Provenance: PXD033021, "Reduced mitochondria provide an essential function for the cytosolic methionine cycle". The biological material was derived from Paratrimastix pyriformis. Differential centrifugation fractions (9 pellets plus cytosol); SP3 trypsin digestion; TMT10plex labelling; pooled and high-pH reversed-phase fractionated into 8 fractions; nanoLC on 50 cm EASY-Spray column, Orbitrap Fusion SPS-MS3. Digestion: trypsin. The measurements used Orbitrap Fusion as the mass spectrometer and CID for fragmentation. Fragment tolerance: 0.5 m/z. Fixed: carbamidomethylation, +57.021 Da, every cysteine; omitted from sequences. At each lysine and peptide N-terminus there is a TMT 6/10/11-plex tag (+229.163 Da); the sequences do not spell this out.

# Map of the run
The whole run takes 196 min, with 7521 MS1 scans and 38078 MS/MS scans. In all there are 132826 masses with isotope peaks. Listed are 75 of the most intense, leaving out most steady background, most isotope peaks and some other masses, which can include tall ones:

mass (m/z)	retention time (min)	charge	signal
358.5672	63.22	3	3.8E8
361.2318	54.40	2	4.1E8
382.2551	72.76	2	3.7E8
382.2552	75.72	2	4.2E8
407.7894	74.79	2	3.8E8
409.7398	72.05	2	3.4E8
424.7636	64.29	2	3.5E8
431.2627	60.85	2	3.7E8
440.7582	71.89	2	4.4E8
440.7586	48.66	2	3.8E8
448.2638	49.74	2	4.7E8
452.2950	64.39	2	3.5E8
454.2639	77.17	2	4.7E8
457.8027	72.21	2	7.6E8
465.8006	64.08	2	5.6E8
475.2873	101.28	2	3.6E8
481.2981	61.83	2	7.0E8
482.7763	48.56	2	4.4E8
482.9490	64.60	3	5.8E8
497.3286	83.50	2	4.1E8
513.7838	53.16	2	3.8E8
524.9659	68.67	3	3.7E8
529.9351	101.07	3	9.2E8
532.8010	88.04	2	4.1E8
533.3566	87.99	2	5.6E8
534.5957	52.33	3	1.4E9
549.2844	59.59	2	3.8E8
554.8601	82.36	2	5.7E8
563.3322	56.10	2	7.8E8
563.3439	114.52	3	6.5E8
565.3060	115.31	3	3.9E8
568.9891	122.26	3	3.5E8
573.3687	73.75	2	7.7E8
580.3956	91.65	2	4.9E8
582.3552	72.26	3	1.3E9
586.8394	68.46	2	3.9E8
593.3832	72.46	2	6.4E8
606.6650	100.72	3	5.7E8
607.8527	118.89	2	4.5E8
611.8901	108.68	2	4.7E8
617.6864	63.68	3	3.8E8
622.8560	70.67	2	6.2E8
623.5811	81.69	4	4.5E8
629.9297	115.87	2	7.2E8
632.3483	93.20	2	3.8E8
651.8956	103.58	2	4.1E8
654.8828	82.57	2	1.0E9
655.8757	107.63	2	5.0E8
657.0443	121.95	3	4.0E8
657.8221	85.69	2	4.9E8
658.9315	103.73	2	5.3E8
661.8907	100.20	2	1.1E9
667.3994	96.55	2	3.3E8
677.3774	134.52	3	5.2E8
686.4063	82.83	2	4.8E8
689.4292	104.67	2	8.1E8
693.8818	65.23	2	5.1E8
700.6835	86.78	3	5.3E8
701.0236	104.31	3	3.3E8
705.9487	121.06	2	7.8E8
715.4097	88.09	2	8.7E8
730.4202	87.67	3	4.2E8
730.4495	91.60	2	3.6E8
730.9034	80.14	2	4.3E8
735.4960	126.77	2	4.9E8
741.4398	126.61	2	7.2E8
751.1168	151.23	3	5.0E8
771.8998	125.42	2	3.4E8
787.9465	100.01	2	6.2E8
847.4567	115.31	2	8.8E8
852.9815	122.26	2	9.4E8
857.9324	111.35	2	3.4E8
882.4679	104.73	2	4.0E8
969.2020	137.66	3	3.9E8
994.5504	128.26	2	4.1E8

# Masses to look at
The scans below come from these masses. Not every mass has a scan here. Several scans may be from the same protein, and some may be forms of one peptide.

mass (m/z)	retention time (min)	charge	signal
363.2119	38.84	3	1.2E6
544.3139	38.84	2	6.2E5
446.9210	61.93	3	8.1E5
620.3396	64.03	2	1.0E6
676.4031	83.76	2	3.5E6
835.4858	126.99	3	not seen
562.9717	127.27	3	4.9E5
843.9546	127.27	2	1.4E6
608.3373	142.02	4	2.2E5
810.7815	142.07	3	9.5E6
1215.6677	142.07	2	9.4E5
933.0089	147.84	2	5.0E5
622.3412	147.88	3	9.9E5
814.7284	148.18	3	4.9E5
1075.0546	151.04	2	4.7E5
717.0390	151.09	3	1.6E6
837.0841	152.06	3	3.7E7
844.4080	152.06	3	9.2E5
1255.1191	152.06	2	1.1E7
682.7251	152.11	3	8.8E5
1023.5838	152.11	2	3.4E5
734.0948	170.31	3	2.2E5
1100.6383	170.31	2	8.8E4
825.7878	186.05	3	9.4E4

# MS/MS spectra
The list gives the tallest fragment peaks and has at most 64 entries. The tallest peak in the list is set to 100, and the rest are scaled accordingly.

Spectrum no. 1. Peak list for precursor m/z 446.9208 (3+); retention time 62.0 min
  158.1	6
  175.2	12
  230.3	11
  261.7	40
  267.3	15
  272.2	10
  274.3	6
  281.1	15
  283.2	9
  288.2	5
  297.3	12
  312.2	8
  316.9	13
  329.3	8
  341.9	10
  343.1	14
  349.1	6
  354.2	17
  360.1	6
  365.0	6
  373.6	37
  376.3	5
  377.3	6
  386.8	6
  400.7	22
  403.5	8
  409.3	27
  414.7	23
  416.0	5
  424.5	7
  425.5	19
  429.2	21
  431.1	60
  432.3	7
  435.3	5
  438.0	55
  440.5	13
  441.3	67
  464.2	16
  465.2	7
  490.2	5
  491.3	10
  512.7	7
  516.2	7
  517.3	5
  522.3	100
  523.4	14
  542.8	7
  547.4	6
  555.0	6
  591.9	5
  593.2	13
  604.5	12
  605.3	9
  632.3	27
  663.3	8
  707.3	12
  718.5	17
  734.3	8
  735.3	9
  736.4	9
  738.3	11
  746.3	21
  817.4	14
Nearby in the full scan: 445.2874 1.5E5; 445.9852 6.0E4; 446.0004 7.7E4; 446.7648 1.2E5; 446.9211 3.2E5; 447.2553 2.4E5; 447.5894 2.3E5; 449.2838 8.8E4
Candidates, best first:
1) FSPANAPLHR | confident
Matched peaks: 522.3 is y4, 441.3 is prec-H2O+++, 438.0 is y8++, 261.7 is y4++, 373.6 is b5++, 632.3 is b4, 409.3 is b6++, 746.3 is b5, 354.2 is y6++, 464.2 is b2, 817.4 is b6, 523.4 is y4 isotope, 593.2 is y5, 175.2 is y1, 297.3 is y5++, 707.3 is y6, 312.2 is y2, 465.2 is b2 isotope, 158.1 is y1-NH3, 377.3 is b1

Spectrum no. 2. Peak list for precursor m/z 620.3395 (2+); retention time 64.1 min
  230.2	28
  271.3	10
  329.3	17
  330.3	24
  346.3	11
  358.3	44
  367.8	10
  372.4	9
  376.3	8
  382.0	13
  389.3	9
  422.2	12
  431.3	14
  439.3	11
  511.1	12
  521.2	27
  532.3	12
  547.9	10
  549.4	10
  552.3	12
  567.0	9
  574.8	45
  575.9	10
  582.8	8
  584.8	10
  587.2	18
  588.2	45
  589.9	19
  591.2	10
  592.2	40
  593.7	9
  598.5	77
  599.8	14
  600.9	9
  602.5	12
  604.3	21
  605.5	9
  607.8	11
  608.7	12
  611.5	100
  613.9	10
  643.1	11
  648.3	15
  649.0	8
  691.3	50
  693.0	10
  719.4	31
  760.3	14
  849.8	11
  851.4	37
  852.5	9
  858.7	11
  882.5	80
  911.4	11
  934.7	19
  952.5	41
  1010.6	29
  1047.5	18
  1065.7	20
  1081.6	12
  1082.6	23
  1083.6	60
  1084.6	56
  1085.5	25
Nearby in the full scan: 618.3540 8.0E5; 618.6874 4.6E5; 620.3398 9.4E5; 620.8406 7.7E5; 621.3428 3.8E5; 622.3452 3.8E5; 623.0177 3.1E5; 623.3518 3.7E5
Candidates, best first:
1) QYAVCTIR | confident
Matched peaks: 611.5 is prec-H2O++, 882.5 is y7, 691.3 is b4, 358.3 is b1, 952.5 is b6, 592.2 is b3, 851.4 is b5, 719.4 is y6, 521.2 is b2, 330.3 is a1, 1065.7 is b7, 1047.5 is b7-H2O, 648.3 is y5, 532.3 is y4-NH3, 549.4 is y4, 852.5 is b5 isotope, 389.3 is y3

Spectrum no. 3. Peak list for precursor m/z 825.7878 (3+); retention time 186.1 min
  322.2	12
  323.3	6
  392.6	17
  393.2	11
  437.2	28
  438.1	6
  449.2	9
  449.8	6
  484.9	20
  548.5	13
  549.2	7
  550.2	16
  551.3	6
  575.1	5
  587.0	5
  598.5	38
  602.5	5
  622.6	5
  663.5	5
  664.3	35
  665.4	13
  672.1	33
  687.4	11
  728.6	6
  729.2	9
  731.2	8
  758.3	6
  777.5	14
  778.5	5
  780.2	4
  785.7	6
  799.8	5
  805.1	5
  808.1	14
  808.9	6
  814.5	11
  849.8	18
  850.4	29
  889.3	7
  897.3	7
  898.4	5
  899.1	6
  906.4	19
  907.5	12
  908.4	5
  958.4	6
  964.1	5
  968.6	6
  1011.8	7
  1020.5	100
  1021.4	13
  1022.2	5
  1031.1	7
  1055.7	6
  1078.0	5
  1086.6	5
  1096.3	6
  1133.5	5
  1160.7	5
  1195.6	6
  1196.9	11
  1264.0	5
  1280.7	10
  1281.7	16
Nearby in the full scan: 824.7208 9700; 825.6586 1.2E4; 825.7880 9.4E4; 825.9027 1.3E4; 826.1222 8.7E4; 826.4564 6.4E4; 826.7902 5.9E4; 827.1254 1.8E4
Candidates, best first:
1) LAASDPLAQVFLNELNIDFR | confident
Matched peaks: 1020.5 is y8, 598.5 is b10++, 664.3 is y5, 672.1 is b11++, 850.4 is b14++, 437.2 is y3, 484.9 is b8++, 906.4 is y7, 550.2 is y4, 777.5 is y6, 1021.4 is y8 isotope, 665.4 is y5 isotope, 907.5 is y7 isotope, 322.2 is y2, 687.4 is b5, 1280.7 is y10, 728.6 is b12++, 968.6 is b8, 551.3 is y4 isotope, 1195.6 is b10, 438.1 is y3 isotope, 778.5 is y6 isotope, 1133.5 is y9

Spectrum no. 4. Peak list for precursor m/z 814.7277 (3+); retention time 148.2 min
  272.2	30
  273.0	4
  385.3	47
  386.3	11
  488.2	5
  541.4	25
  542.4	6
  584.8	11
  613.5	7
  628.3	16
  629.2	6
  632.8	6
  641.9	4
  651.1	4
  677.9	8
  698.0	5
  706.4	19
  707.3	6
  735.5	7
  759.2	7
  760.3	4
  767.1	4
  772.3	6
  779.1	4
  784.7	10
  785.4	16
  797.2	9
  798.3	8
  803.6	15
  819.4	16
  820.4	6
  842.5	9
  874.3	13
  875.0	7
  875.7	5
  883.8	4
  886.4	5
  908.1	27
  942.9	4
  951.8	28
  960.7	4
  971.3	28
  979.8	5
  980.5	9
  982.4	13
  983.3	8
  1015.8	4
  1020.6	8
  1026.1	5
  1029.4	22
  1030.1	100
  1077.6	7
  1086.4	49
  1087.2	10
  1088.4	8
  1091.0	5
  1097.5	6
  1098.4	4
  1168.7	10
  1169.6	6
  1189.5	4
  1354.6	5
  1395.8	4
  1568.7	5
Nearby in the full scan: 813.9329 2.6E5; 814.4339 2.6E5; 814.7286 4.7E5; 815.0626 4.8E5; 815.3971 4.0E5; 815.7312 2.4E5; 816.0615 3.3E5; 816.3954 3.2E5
Candidates, best first:
1) DDFVIYDAGEDVDMSGVLPR | confident
Matched peaks: 1086.4 is b18++, 385.3 is y3, 272.2 is y2, 951.8 is b15++, 908.1 is b14++, 541.4 is y5, 1029.4 is b17++, 706.4 is b4, 628.3 is y6, 819.4 is b5, 982.4 is b6, 386.3 is y3 isotope, 784.7 is b12++, 1168.7 is b8, 842.5 is b13++, 983.3 is b6 isotope, 1020.6 is b17-H2O++, 677.9 is b10++, 735.5 is b11++, 542.4 is y5 isotope, 707.3 is b4 isotope, 629.2 is y6 isotope, 820.4 is b5 isotope, 1097.5 is b7, 1169.6 is b8 isotope, 1354.6 is b10, 1568.7 is b12, 1098.4 is b7 isotope

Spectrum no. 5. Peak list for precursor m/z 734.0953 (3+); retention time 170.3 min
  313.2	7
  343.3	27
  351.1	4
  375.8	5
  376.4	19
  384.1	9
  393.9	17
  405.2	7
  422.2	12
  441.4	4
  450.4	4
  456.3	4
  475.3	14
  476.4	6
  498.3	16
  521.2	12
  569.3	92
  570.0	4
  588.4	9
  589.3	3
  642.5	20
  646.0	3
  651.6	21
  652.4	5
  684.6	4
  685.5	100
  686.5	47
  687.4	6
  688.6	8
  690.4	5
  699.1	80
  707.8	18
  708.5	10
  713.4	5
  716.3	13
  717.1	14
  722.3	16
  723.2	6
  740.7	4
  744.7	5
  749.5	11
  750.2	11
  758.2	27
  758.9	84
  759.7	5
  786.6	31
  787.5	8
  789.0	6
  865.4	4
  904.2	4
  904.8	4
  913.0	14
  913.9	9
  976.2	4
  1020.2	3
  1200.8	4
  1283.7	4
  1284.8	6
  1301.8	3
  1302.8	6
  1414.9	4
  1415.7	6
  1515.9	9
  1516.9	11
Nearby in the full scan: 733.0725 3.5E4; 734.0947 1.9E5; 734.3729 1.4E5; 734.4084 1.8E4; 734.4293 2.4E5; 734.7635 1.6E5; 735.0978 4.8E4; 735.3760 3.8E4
Candidates, best first:
1) ILFFDYDGTLTPLVK | confident
Matched peaks: 685.5 is y4, 758.9 is b11++, 699.1 is b10-H2O++, 686.5 is y4 isotope, 786.6 is y5, 343.3 is b1, 651.6 is b9++, 642.5 is b9-H2O++, 376.4 is y1, 707.8 is b10++, 393.9 is y5++, 717.1 is y11-H2O++, 913.0 is b14++, 475.3 is y2, 749.5 is b11-H2O++, 588.4 is y3, 1515.9 is b11, 787.5 is y5 isotope, 476.4 is y2 isotope, 904.2 is b14-H2O++, 456.3 is b2, 1283.7 is b9-H2O, 450.4 is y6++, 865.4 is b5, 589.3 is y3 isotope, 1301.8 is b9

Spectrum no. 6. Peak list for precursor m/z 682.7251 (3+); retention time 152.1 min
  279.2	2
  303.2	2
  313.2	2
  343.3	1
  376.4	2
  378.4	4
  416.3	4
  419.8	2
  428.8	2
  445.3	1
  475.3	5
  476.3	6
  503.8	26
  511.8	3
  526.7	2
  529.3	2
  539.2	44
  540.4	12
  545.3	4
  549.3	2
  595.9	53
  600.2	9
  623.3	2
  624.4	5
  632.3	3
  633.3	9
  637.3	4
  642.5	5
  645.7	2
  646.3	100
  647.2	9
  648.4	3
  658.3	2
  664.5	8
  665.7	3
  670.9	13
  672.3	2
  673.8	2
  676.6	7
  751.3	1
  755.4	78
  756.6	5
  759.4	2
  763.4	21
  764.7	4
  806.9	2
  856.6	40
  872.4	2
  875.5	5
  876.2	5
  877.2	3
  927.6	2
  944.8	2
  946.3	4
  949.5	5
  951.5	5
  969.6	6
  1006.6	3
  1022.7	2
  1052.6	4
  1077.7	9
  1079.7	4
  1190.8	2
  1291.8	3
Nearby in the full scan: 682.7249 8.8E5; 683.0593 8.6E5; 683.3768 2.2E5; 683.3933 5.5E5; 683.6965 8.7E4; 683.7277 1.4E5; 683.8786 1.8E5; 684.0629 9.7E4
Candidates, best first:
1) YSALVWGALTPIEIQR | confident
Matched peaks: 646.3 is b10++, 755.4 is y6, 595.9 is b9++, 539.2 is b8++, 856.6 is y7, 503.8 is b7++, 763.4 is b5, 1077.7 is b8, 633.3 is y11-H2O++, 664.5 is b4, 969.6 is y8, 949.5 is b6, 756.6 is y6 isotope, 642.5 is y11++, 951.5 is y8-H2O, 545.3 is y4, 637.3 is b10-H2O++, 416.3 is y3, 378.4 is y6++, 1006.6 is b7, 1291.8 is b10, 428.8 is y7++, 658.3 is y5, 549.3 is y10++, 303.2 is y2

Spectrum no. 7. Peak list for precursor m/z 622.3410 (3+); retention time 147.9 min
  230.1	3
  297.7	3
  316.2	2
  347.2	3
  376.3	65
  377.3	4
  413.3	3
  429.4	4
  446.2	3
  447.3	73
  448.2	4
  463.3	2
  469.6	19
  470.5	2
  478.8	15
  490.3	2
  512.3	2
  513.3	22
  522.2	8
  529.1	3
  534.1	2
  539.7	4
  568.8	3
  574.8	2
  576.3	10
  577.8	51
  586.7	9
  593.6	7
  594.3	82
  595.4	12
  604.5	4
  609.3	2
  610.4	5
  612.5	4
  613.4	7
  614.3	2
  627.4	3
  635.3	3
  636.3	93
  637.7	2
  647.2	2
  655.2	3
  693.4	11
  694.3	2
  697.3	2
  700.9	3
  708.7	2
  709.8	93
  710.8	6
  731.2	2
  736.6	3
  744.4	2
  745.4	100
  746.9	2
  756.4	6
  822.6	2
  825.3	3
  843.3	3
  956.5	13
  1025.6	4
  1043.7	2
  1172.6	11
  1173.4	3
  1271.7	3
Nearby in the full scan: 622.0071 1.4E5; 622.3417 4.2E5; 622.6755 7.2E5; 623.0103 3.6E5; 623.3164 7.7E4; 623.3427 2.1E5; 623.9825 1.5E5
Candidates, best first:
1) YDFTSLSEVFAK | confident
Matched peaks: 745.4 is b11++, 709.8 is b10++, 636.3 is b9++, 594.3 is y3, 447.3 is y2, 376.3 is y1, 577.8 is b8-H2O++, 513.3 is b7-H2O++, 469.6 is b6-H2O++, 478.8 is b6++, 956.5 is b6, 595.4 is y3 isotope, 693.4 is y4, 1172.6 is b8, 576.3 is y3-H2O, 586.7 is b8++, 522.2 is b7++, 756.4 is b4, 429.4 is y2-H2O, 448.2 is y2 isotope, 377.3 is y1 isotope, 655.2 is b3, 297.7 is y3++, 446.2 is y6-H2O++, 825.3 is b5-H2O, 843.3 is b5, 347.2 is y4++, 1271.7 is b9, 700.9 is b10-H2O++, 694.3 is y4 isotope, 490.3 is b2-H2O

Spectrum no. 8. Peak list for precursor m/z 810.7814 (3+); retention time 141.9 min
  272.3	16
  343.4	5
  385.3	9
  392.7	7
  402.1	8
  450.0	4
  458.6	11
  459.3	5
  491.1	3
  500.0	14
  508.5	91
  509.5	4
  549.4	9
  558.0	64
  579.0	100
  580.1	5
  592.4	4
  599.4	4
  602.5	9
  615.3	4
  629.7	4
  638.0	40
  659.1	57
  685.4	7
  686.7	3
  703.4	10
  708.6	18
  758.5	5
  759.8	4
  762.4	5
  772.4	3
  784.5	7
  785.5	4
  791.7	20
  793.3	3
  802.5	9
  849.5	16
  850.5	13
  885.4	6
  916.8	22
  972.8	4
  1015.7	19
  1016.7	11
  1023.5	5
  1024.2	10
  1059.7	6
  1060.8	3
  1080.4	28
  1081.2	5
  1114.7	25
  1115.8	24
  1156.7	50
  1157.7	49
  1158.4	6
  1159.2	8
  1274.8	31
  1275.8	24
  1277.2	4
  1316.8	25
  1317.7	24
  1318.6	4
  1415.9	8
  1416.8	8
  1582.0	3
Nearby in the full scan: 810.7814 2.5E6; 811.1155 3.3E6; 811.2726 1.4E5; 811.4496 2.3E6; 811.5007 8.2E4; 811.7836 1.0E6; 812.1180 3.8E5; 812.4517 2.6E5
Candidates, best first:
1) TASLTVNVVCPPISYDVLPR | confident
Matched peaks: 579.0 is y10++, 508.5 is b8++, 558.0 is b9++, 659.1 is y11++, 1156.7 is y10, 638.0 is b10++, 1274.8 is b10, 1080.4 is b18++, 1114.7 is b9, 1316.8 is y11, 1317.7 is y11 isotope, 1275.8 is b10 isotope, 916.8 is b15++, 791.7 is b13++, 1015.7 is b8, 708.6 is y12++, 849.5 is y7, 272.3 is y2, 1016.7 is b8 isotope, 703.4 is b5, 602.5 is b4, 385.3 is y3, 802.5 is b6, 1416.8 is y12 isotope, 402.1 is b6++, 1415.9 is y12, 784.5 is b6-H2O, 685.4 is b5-H2O, 1059.7 is y9, 762.4 is y6, 599.4 is y5, 785.5 is b6-H2O isotope, 1060.8 is y9 isotope, 686.7 is b11++, 1582.0 is b13

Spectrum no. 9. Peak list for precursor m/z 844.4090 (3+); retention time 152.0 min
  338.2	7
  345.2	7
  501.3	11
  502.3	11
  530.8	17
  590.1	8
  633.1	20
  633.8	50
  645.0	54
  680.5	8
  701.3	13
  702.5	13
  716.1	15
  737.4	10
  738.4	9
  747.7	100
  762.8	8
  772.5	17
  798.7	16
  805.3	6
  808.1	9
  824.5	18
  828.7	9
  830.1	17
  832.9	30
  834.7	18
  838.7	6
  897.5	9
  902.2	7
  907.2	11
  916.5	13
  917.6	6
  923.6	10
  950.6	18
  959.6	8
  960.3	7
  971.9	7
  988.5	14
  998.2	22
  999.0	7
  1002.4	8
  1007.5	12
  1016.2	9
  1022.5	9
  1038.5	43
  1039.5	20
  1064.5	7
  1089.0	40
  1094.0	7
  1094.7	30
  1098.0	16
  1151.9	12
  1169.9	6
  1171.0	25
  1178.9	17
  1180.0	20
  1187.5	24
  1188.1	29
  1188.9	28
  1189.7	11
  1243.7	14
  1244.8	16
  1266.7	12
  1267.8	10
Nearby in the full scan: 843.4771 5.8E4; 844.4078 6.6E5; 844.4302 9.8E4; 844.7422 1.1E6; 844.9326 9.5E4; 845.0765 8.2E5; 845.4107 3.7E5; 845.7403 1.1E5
Candidates, best first: no reliable match

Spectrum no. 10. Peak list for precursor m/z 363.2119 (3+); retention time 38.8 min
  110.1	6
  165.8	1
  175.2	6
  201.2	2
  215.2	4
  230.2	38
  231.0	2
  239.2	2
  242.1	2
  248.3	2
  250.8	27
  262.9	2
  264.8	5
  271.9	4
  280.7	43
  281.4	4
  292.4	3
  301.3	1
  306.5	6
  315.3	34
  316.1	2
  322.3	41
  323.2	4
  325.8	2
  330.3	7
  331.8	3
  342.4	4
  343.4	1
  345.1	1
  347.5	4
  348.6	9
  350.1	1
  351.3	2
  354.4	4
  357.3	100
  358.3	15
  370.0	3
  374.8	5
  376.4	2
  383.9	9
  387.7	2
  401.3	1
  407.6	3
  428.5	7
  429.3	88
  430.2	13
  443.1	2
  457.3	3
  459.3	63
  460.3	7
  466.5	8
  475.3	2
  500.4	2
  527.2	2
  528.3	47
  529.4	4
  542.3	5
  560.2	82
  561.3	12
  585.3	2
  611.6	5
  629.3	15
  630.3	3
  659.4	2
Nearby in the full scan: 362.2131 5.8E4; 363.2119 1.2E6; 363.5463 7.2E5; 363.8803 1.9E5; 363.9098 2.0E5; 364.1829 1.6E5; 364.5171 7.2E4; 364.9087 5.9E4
Candidates, best first:
1) QAVTHFR | confident
Matched peaks: 357.3 is prec-H2O+++, 429.3 is b2, 560.2 is y4, 459.3 is y3, 528.3 is b3, 280.7 is y4++, 322.3 is y2, 230.2 is y3++, 315.3 is b4++, 629.3 is b4, 430.2 is b2 isotope, 561.3 is y4 isotope, 383.9 is b5++, 460.3 is y3 isotope, 110.1 is immonium H, 175.2 is y1, 529.4 is b3 isotope, 457.3 is b6++, 630.3 is b4 isotope, 500.4 is a3

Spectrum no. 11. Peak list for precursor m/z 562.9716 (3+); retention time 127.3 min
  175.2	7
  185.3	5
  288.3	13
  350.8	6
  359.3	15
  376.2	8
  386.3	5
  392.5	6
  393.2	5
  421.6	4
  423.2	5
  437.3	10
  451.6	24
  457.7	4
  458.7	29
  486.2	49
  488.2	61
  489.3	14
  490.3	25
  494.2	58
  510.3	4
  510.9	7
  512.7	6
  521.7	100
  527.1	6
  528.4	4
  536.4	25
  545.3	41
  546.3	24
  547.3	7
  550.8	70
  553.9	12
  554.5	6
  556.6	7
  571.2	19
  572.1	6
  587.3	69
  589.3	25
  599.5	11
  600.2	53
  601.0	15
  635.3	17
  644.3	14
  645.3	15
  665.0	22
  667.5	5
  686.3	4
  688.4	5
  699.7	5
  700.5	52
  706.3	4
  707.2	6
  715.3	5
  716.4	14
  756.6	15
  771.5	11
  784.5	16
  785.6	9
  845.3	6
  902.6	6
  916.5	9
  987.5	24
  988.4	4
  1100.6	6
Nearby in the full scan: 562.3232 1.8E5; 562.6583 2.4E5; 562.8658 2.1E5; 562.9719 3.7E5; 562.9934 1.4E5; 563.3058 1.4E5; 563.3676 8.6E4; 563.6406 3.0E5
Candidates, best first:
1) QWGDEAALVEALR | confident
Matched peaks: 550.8 is b8++, 587.3 is y5, 488.2 is y4, 494.2 is b7++, 600.2 is b9++, 700.5 is b11++ or y6, 486.2 is y9++, 458.7 is b6++, 987.5 is b7, 665.0 is b10++, 359.3 is y3, 489.3 is y4 isotope, 716.4 is b4, 288.3 is y2, 771.5 is y7, 916.5 is b6, 175.2 is y1, 350.8 is y6++, 845.3 is b5, 1100.6 is b8, 386.3 is y7++, 988.4 is b7 isotope

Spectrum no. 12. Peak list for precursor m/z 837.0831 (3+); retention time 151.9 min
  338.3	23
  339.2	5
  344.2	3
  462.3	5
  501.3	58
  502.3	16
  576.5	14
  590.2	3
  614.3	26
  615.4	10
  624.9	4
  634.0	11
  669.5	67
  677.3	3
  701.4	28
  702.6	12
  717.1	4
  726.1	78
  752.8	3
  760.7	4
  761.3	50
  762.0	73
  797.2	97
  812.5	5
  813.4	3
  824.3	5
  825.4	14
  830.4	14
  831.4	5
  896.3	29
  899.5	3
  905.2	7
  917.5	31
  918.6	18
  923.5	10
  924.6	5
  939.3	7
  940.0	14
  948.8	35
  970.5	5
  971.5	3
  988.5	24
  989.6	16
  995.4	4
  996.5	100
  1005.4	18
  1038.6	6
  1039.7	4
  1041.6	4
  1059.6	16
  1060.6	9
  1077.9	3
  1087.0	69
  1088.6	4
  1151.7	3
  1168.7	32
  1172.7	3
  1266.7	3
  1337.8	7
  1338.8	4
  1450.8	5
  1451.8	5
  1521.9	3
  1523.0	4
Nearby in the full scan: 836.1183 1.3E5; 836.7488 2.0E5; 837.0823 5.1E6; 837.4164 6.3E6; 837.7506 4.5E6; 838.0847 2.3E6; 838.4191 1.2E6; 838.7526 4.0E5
Candidates, best first:
1) DGSTSFVDLDALAASESLYYR | confident
Matched peaks: 797.2 is b14++, 726.1 is b12++, 669.5 is b11++, 501.3 is y3, 761.3 is b13++, 948.8 is b17++, 917.5 is y7, 701.4 is y5, 614.3 is y4, 988.5 is y8, 338.3 is y2, 918.6 is y7 isotope, 1005.4 is b18++, 1059.6 is y9, 502.3 is y3 isotope, 989.6 is y8 isotope, 830.4 is y6, 576.5 is b9++, 634.0 is b10++, 923.5 is b7, 615.4 is y4 isotope, 1060.6 is y9 isotope, 1038.6 is b8, 970.5 is y8-H2O, 812.5 is y6-H2O, 824.3 is b6, 924.6 is b7 isotope, 1450.8 is b12, 1451.8 is b12 isotope, 624.9 is b10-H2O++, 1041.6 is y9-H2O, 1039.7 is b8 isotope, 899.5 is y7-H2O, 677.3 is b5, 1151.7 is b9, 1266.7 is b10, 590.2 is b4, 1172.7 is y10, 1521.9 is b13

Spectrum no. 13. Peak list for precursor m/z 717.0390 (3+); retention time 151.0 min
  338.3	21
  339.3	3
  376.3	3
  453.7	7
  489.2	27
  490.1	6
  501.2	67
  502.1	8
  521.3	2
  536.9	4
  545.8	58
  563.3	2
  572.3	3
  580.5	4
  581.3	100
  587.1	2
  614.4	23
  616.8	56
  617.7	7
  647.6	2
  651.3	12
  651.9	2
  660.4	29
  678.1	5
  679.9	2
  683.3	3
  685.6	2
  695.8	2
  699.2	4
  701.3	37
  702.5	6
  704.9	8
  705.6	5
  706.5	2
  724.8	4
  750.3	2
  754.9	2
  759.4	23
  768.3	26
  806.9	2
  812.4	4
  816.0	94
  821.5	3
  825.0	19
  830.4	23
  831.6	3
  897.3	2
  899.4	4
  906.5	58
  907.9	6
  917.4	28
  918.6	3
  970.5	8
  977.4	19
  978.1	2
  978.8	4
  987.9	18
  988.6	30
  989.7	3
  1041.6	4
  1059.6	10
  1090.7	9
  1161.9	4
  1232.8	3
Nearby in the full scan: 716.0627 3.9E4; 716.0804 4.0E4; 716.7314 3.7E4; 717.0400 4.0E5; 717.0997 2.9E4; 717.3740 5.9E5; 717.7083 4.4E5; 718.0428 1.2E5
Compared with scan 12, the neutral mass is about 360.13 Da lighter. The peaks in common include scan 12's y2, y3, y4, y5, y6, y7, y8 and y9. Moved by the same mass, divided by the ion's charge: scan 12's b7 to 563.3 (b3 here), b11++ to 489.2 (b7++ here), b12 to 1090.7 (b8 here), b12++ to 545.8 (b8++ here), b13++ to 581.3 (b9++ here).
Candidates, best first:
1) SFVDLDALAASESLYYR | confident
Matched peaks: 581.3 is b9++, 816.0 is b14-H2O++, 501.2 is y3, 906.5 is b6 or b15++, 545.8 is b8++, 616.8 is b10++, 701.3 is y5, 988.6 is y8, 660.4 is b11++ or b4-H2O, 917.4 is y7, 489.2 is b7++, 768.3 is b13++, 830.4 is y6, 614.4 is y4, 759.4 is b13-H2O++, 338.3 is y2, 825.0 is b14++, 977.4 is b7, 987.9 is b16++, 651.3 is b11-H2O++, 1059.6 is y9, 1090.7 is b8, 970.5 is y8-H2O, 502.1 is y3 isotope, 1041.6 is y9-H2O, 536.9 is b8-H2O++, 812.4 is y6-H2O, 899.4 is y7-H2O, 989.7 is y8 isotope, 1232.8 is b10, 918.6 is y7 isotope, 563.3 is b3

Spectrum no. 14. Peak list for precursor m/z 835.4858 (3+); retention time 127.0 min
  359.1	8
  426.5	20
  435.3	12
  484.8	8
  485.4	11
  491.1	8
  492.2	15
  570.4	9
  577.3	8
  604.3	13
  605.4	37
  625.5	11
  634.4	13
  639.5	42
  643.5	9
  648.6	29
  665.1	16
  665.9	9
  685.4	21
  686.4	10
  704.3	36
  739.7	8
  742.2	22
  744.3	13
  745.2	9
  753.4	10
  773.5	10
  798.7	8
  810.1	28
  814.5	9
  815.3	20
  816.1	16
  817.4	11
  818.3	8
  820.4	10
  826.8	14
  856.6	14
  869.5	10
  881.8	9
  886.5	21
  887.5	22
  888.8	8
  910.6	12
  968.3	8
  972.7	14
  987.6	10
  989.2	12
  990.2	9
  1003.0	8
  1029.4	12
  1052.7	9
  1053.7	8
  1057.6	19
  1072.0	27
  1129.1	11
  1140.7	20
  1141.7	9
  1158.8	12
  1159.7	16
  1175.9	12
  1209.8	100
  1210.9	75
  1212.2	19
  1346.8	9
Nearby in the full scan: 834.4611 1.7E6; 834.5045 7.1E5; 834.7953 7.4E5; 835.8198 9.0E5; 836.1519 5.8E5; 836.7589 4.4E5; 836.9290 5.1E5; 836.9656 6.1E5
Candidates, best first:
1) AVVADTTVATHPLLAATAAVVGAR | confident
Matched peaks: 1209.8 is y13, 1210.9 is y13 isotope, 605.4 is y13++, 648.6 is b11++, 810.1 is b14++, 887.5 is b7, 886.5 is y10, 685.4 is b5, 1140.7 is b10-H2O, 1057.6 is b9, 744.3 is y8 or b13-H2O++, 1158.8 is b10, 910.6 is y19++, 869.5 is b7-H2O or y10-NH3, 753.4 is b13++, 686.4 is b5 isotope, 1346.8 is y14, 643.5 is y7, 570.4 is b4, 1141.7 is b10-H2O isotope, 968.3 is y20++

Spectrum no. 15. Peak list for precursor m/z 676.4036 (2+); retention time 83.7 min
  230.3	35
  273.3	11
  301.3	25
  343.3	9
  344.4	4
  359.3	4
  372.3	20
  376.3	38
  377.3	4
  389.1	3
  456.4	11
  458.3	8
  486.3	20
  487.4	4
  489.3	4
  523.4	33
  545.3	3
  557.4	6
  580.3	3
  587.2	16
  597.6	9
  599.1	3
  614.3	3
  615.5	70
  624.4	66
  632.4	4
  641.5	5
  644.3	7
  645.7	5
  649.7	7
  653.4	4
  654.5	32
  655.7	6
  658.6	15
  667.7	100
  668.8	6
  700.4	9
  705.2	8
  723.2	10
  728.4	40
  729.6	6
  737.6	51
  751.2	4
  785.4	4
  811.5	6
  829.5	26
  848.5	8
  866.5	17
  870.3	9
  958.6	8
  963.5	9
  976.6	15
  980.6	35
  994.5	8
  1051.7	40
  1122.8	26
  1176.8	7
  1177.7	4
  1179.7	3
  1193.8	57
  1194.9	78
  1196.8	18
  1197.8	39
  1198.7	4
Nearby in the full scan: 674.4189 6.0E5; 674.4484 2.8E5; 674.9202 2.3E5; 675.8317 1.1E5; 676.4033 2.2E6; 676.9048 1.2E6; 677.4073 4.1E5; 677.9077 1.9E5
Candidates, best first:
1) AANEITFK | confident
Matched peaks: 667.7 is prec-H2O++, 615.5 is b4, 624.4 is y3, 737.6 is y4, 728.4 is b5, 1051.7 is y7, 376.3 is y1, 980.6 is y6, 523.4 is y2, 829.5 is b6, 301.3 is b1, 486.3 is b3, 372.3 is b2, 866.5 is y5, 976.6 is b7, 273.3 is a1, 963.5 is y6-NH3, 700.4 is a5, 958.6 is b7-H2O, 458.3 is a3, 848.5 is y5-H2O, 811.5 is b6-H2O, 377.3 is y1 isotope, 359.3 is y1-NH3, 487.4 is b3 isotope

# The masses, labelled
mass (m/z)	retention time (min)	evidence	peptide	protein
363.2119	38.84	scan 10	QAVTHFR	RluA family pseudouridine synthase (A0ABQ8UJQ1)
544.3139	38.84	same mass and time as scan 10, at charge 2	QAVTHFR	RluA family pseudouridine synthase (A0ABQ8UJQ1)
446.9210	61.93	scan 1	FSPANAPLHR	EGF domain-specific O-linked N-acetylglucosamine transferase (A0ABQ8UJJ5)
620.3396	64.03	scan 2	QYAVCTIR	SUMO-activating enzyme subunit uba-2 (A0ABQ8UUE8)
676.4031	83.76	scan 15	AANEITFK	Transmembrane protein (A0ABQ8UMV9)
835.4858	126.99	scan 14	AVVADTTVATHPLLAATAAVVGAR	RluA family pseudouridine synthase (A0ABQ8UJQ1)
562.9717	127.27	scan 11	QWGDEAALVEALR	EGF domain-specific O-linked N-acetylglucosamine transferase (A0ABQ8UJJ5)
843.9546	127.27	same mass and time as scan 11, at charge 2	QWGDEAALVEALR	EGF domain-specific O-linked N-acetylglucosamine transferase (A0ABQ8UJJ5)
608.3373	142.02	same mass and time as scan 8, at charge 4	TASLTVNVVCPPISYDVLPR	Membrane-associated protein (A0ABQ8UVC9)
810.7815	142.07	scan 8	TASLTVNVVCPPISYDVLPR	Membrane-associated protein (A0ABQ8UVC9)
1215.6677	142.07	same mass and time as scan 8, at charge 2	TASLTVNVVCPPISYDVLPR	Membrane-associated protein (A0ABQ8UVC9)
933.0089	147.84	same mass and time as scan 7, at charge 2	YDFTSLSEVFAK	Transmembrane protein (A0ABQ8UMV9)
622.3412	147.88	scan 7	YDFTSLSEVFAK	Transmembrane protein (A0ABQ8UMV9)
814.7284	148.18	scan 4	DDFVIYDAGEDVDMSGVLPR	SUMO-activating enzyme subunit uba-2 (A0ABQ8UUE8)
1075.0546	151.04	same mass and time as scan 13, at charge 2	SFVDLDALAASESLYYR	Membrane-associated protein (A0ABQ8UVC9)
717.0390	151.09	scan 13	SFVDLDALAASESLYYR	Membrane-associated protein (A0ABQ8UVC9)
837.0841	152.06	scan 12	DGSTSFVDLDALAASESLYYR	Membrane-associated protein (A0ABQ8UVC9)
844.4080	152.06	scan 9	unassigned	-
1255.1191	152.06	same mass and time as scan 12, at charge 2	DGSTSFVDLDALAASESLYYR	Membrane-associated protein (A0ABQ8UVC9)
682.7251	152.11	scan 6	YSALVWGALTPIEIQR	RluA family pseudouridine synthase (A0ABQ8UJQ1)
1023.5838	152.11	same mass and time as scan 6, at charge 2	YSALVWGALTPIEIQR	RluA family pseudouridine synthase (A0ABQ8UJQ1)
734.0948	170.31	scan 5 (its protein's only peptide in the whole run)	ILFFDYDGTLTPLVK	Alpha-trehalose-phosphate synthase (A0ABQ8UDF5) (rests on one peptide)
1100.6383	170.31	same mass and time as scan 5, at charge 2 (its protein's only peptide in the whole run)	ILFFDYDGTLTPLVK	Alpha-trehalose-phosphate synthase (A0ABQ8UDF5) (rests on one peptide)
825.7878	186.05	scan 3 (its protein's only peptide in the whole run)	LAASDPLAQVFLNELNIDFR	Site-specific DNA-methyltransferase (adenine-specific) (A0ABQ8UGK0) (rests on one peptide)

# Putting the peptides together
- Scans 1 and 11: 2 peptides of EGF domain-specific O-linked N-acetylglucosamine transferase (PAPYR_5945, A0ABQ8UJJ5). These scans cover residues 140-149 and 382-394 of its 572 residues.
- Scans 2 and 4: 2 peptides of SUMO-activating enzyme subunit uba-2 (PAPYR_766, A0ABQ8UUE8). These scans cover residues 638-645 and 971-990 of its 1113 residues.
- Scans 6, 10 and 14: 3 peptides of RluA family pseudouridine synthase (PAPYR_5089, A0ABQ8UJQ1). These scans cover residues 226-241 and 395-425 of its 578 residues.
- Scans 7 and 15: 2 peptides of Transmembrane protein (PAPYR_4198, A0ABQ8UMV9). These scans cover residues 109-116 and 118-129 of its 422 residues.
- Scans 8, 12 and 13: 3 peptides of Membrane-associated protein (PAPYR_1043, A0ABQ8UVC9). These scans cover residues 1186-1205 and 1367-1387 of its 1609 residues.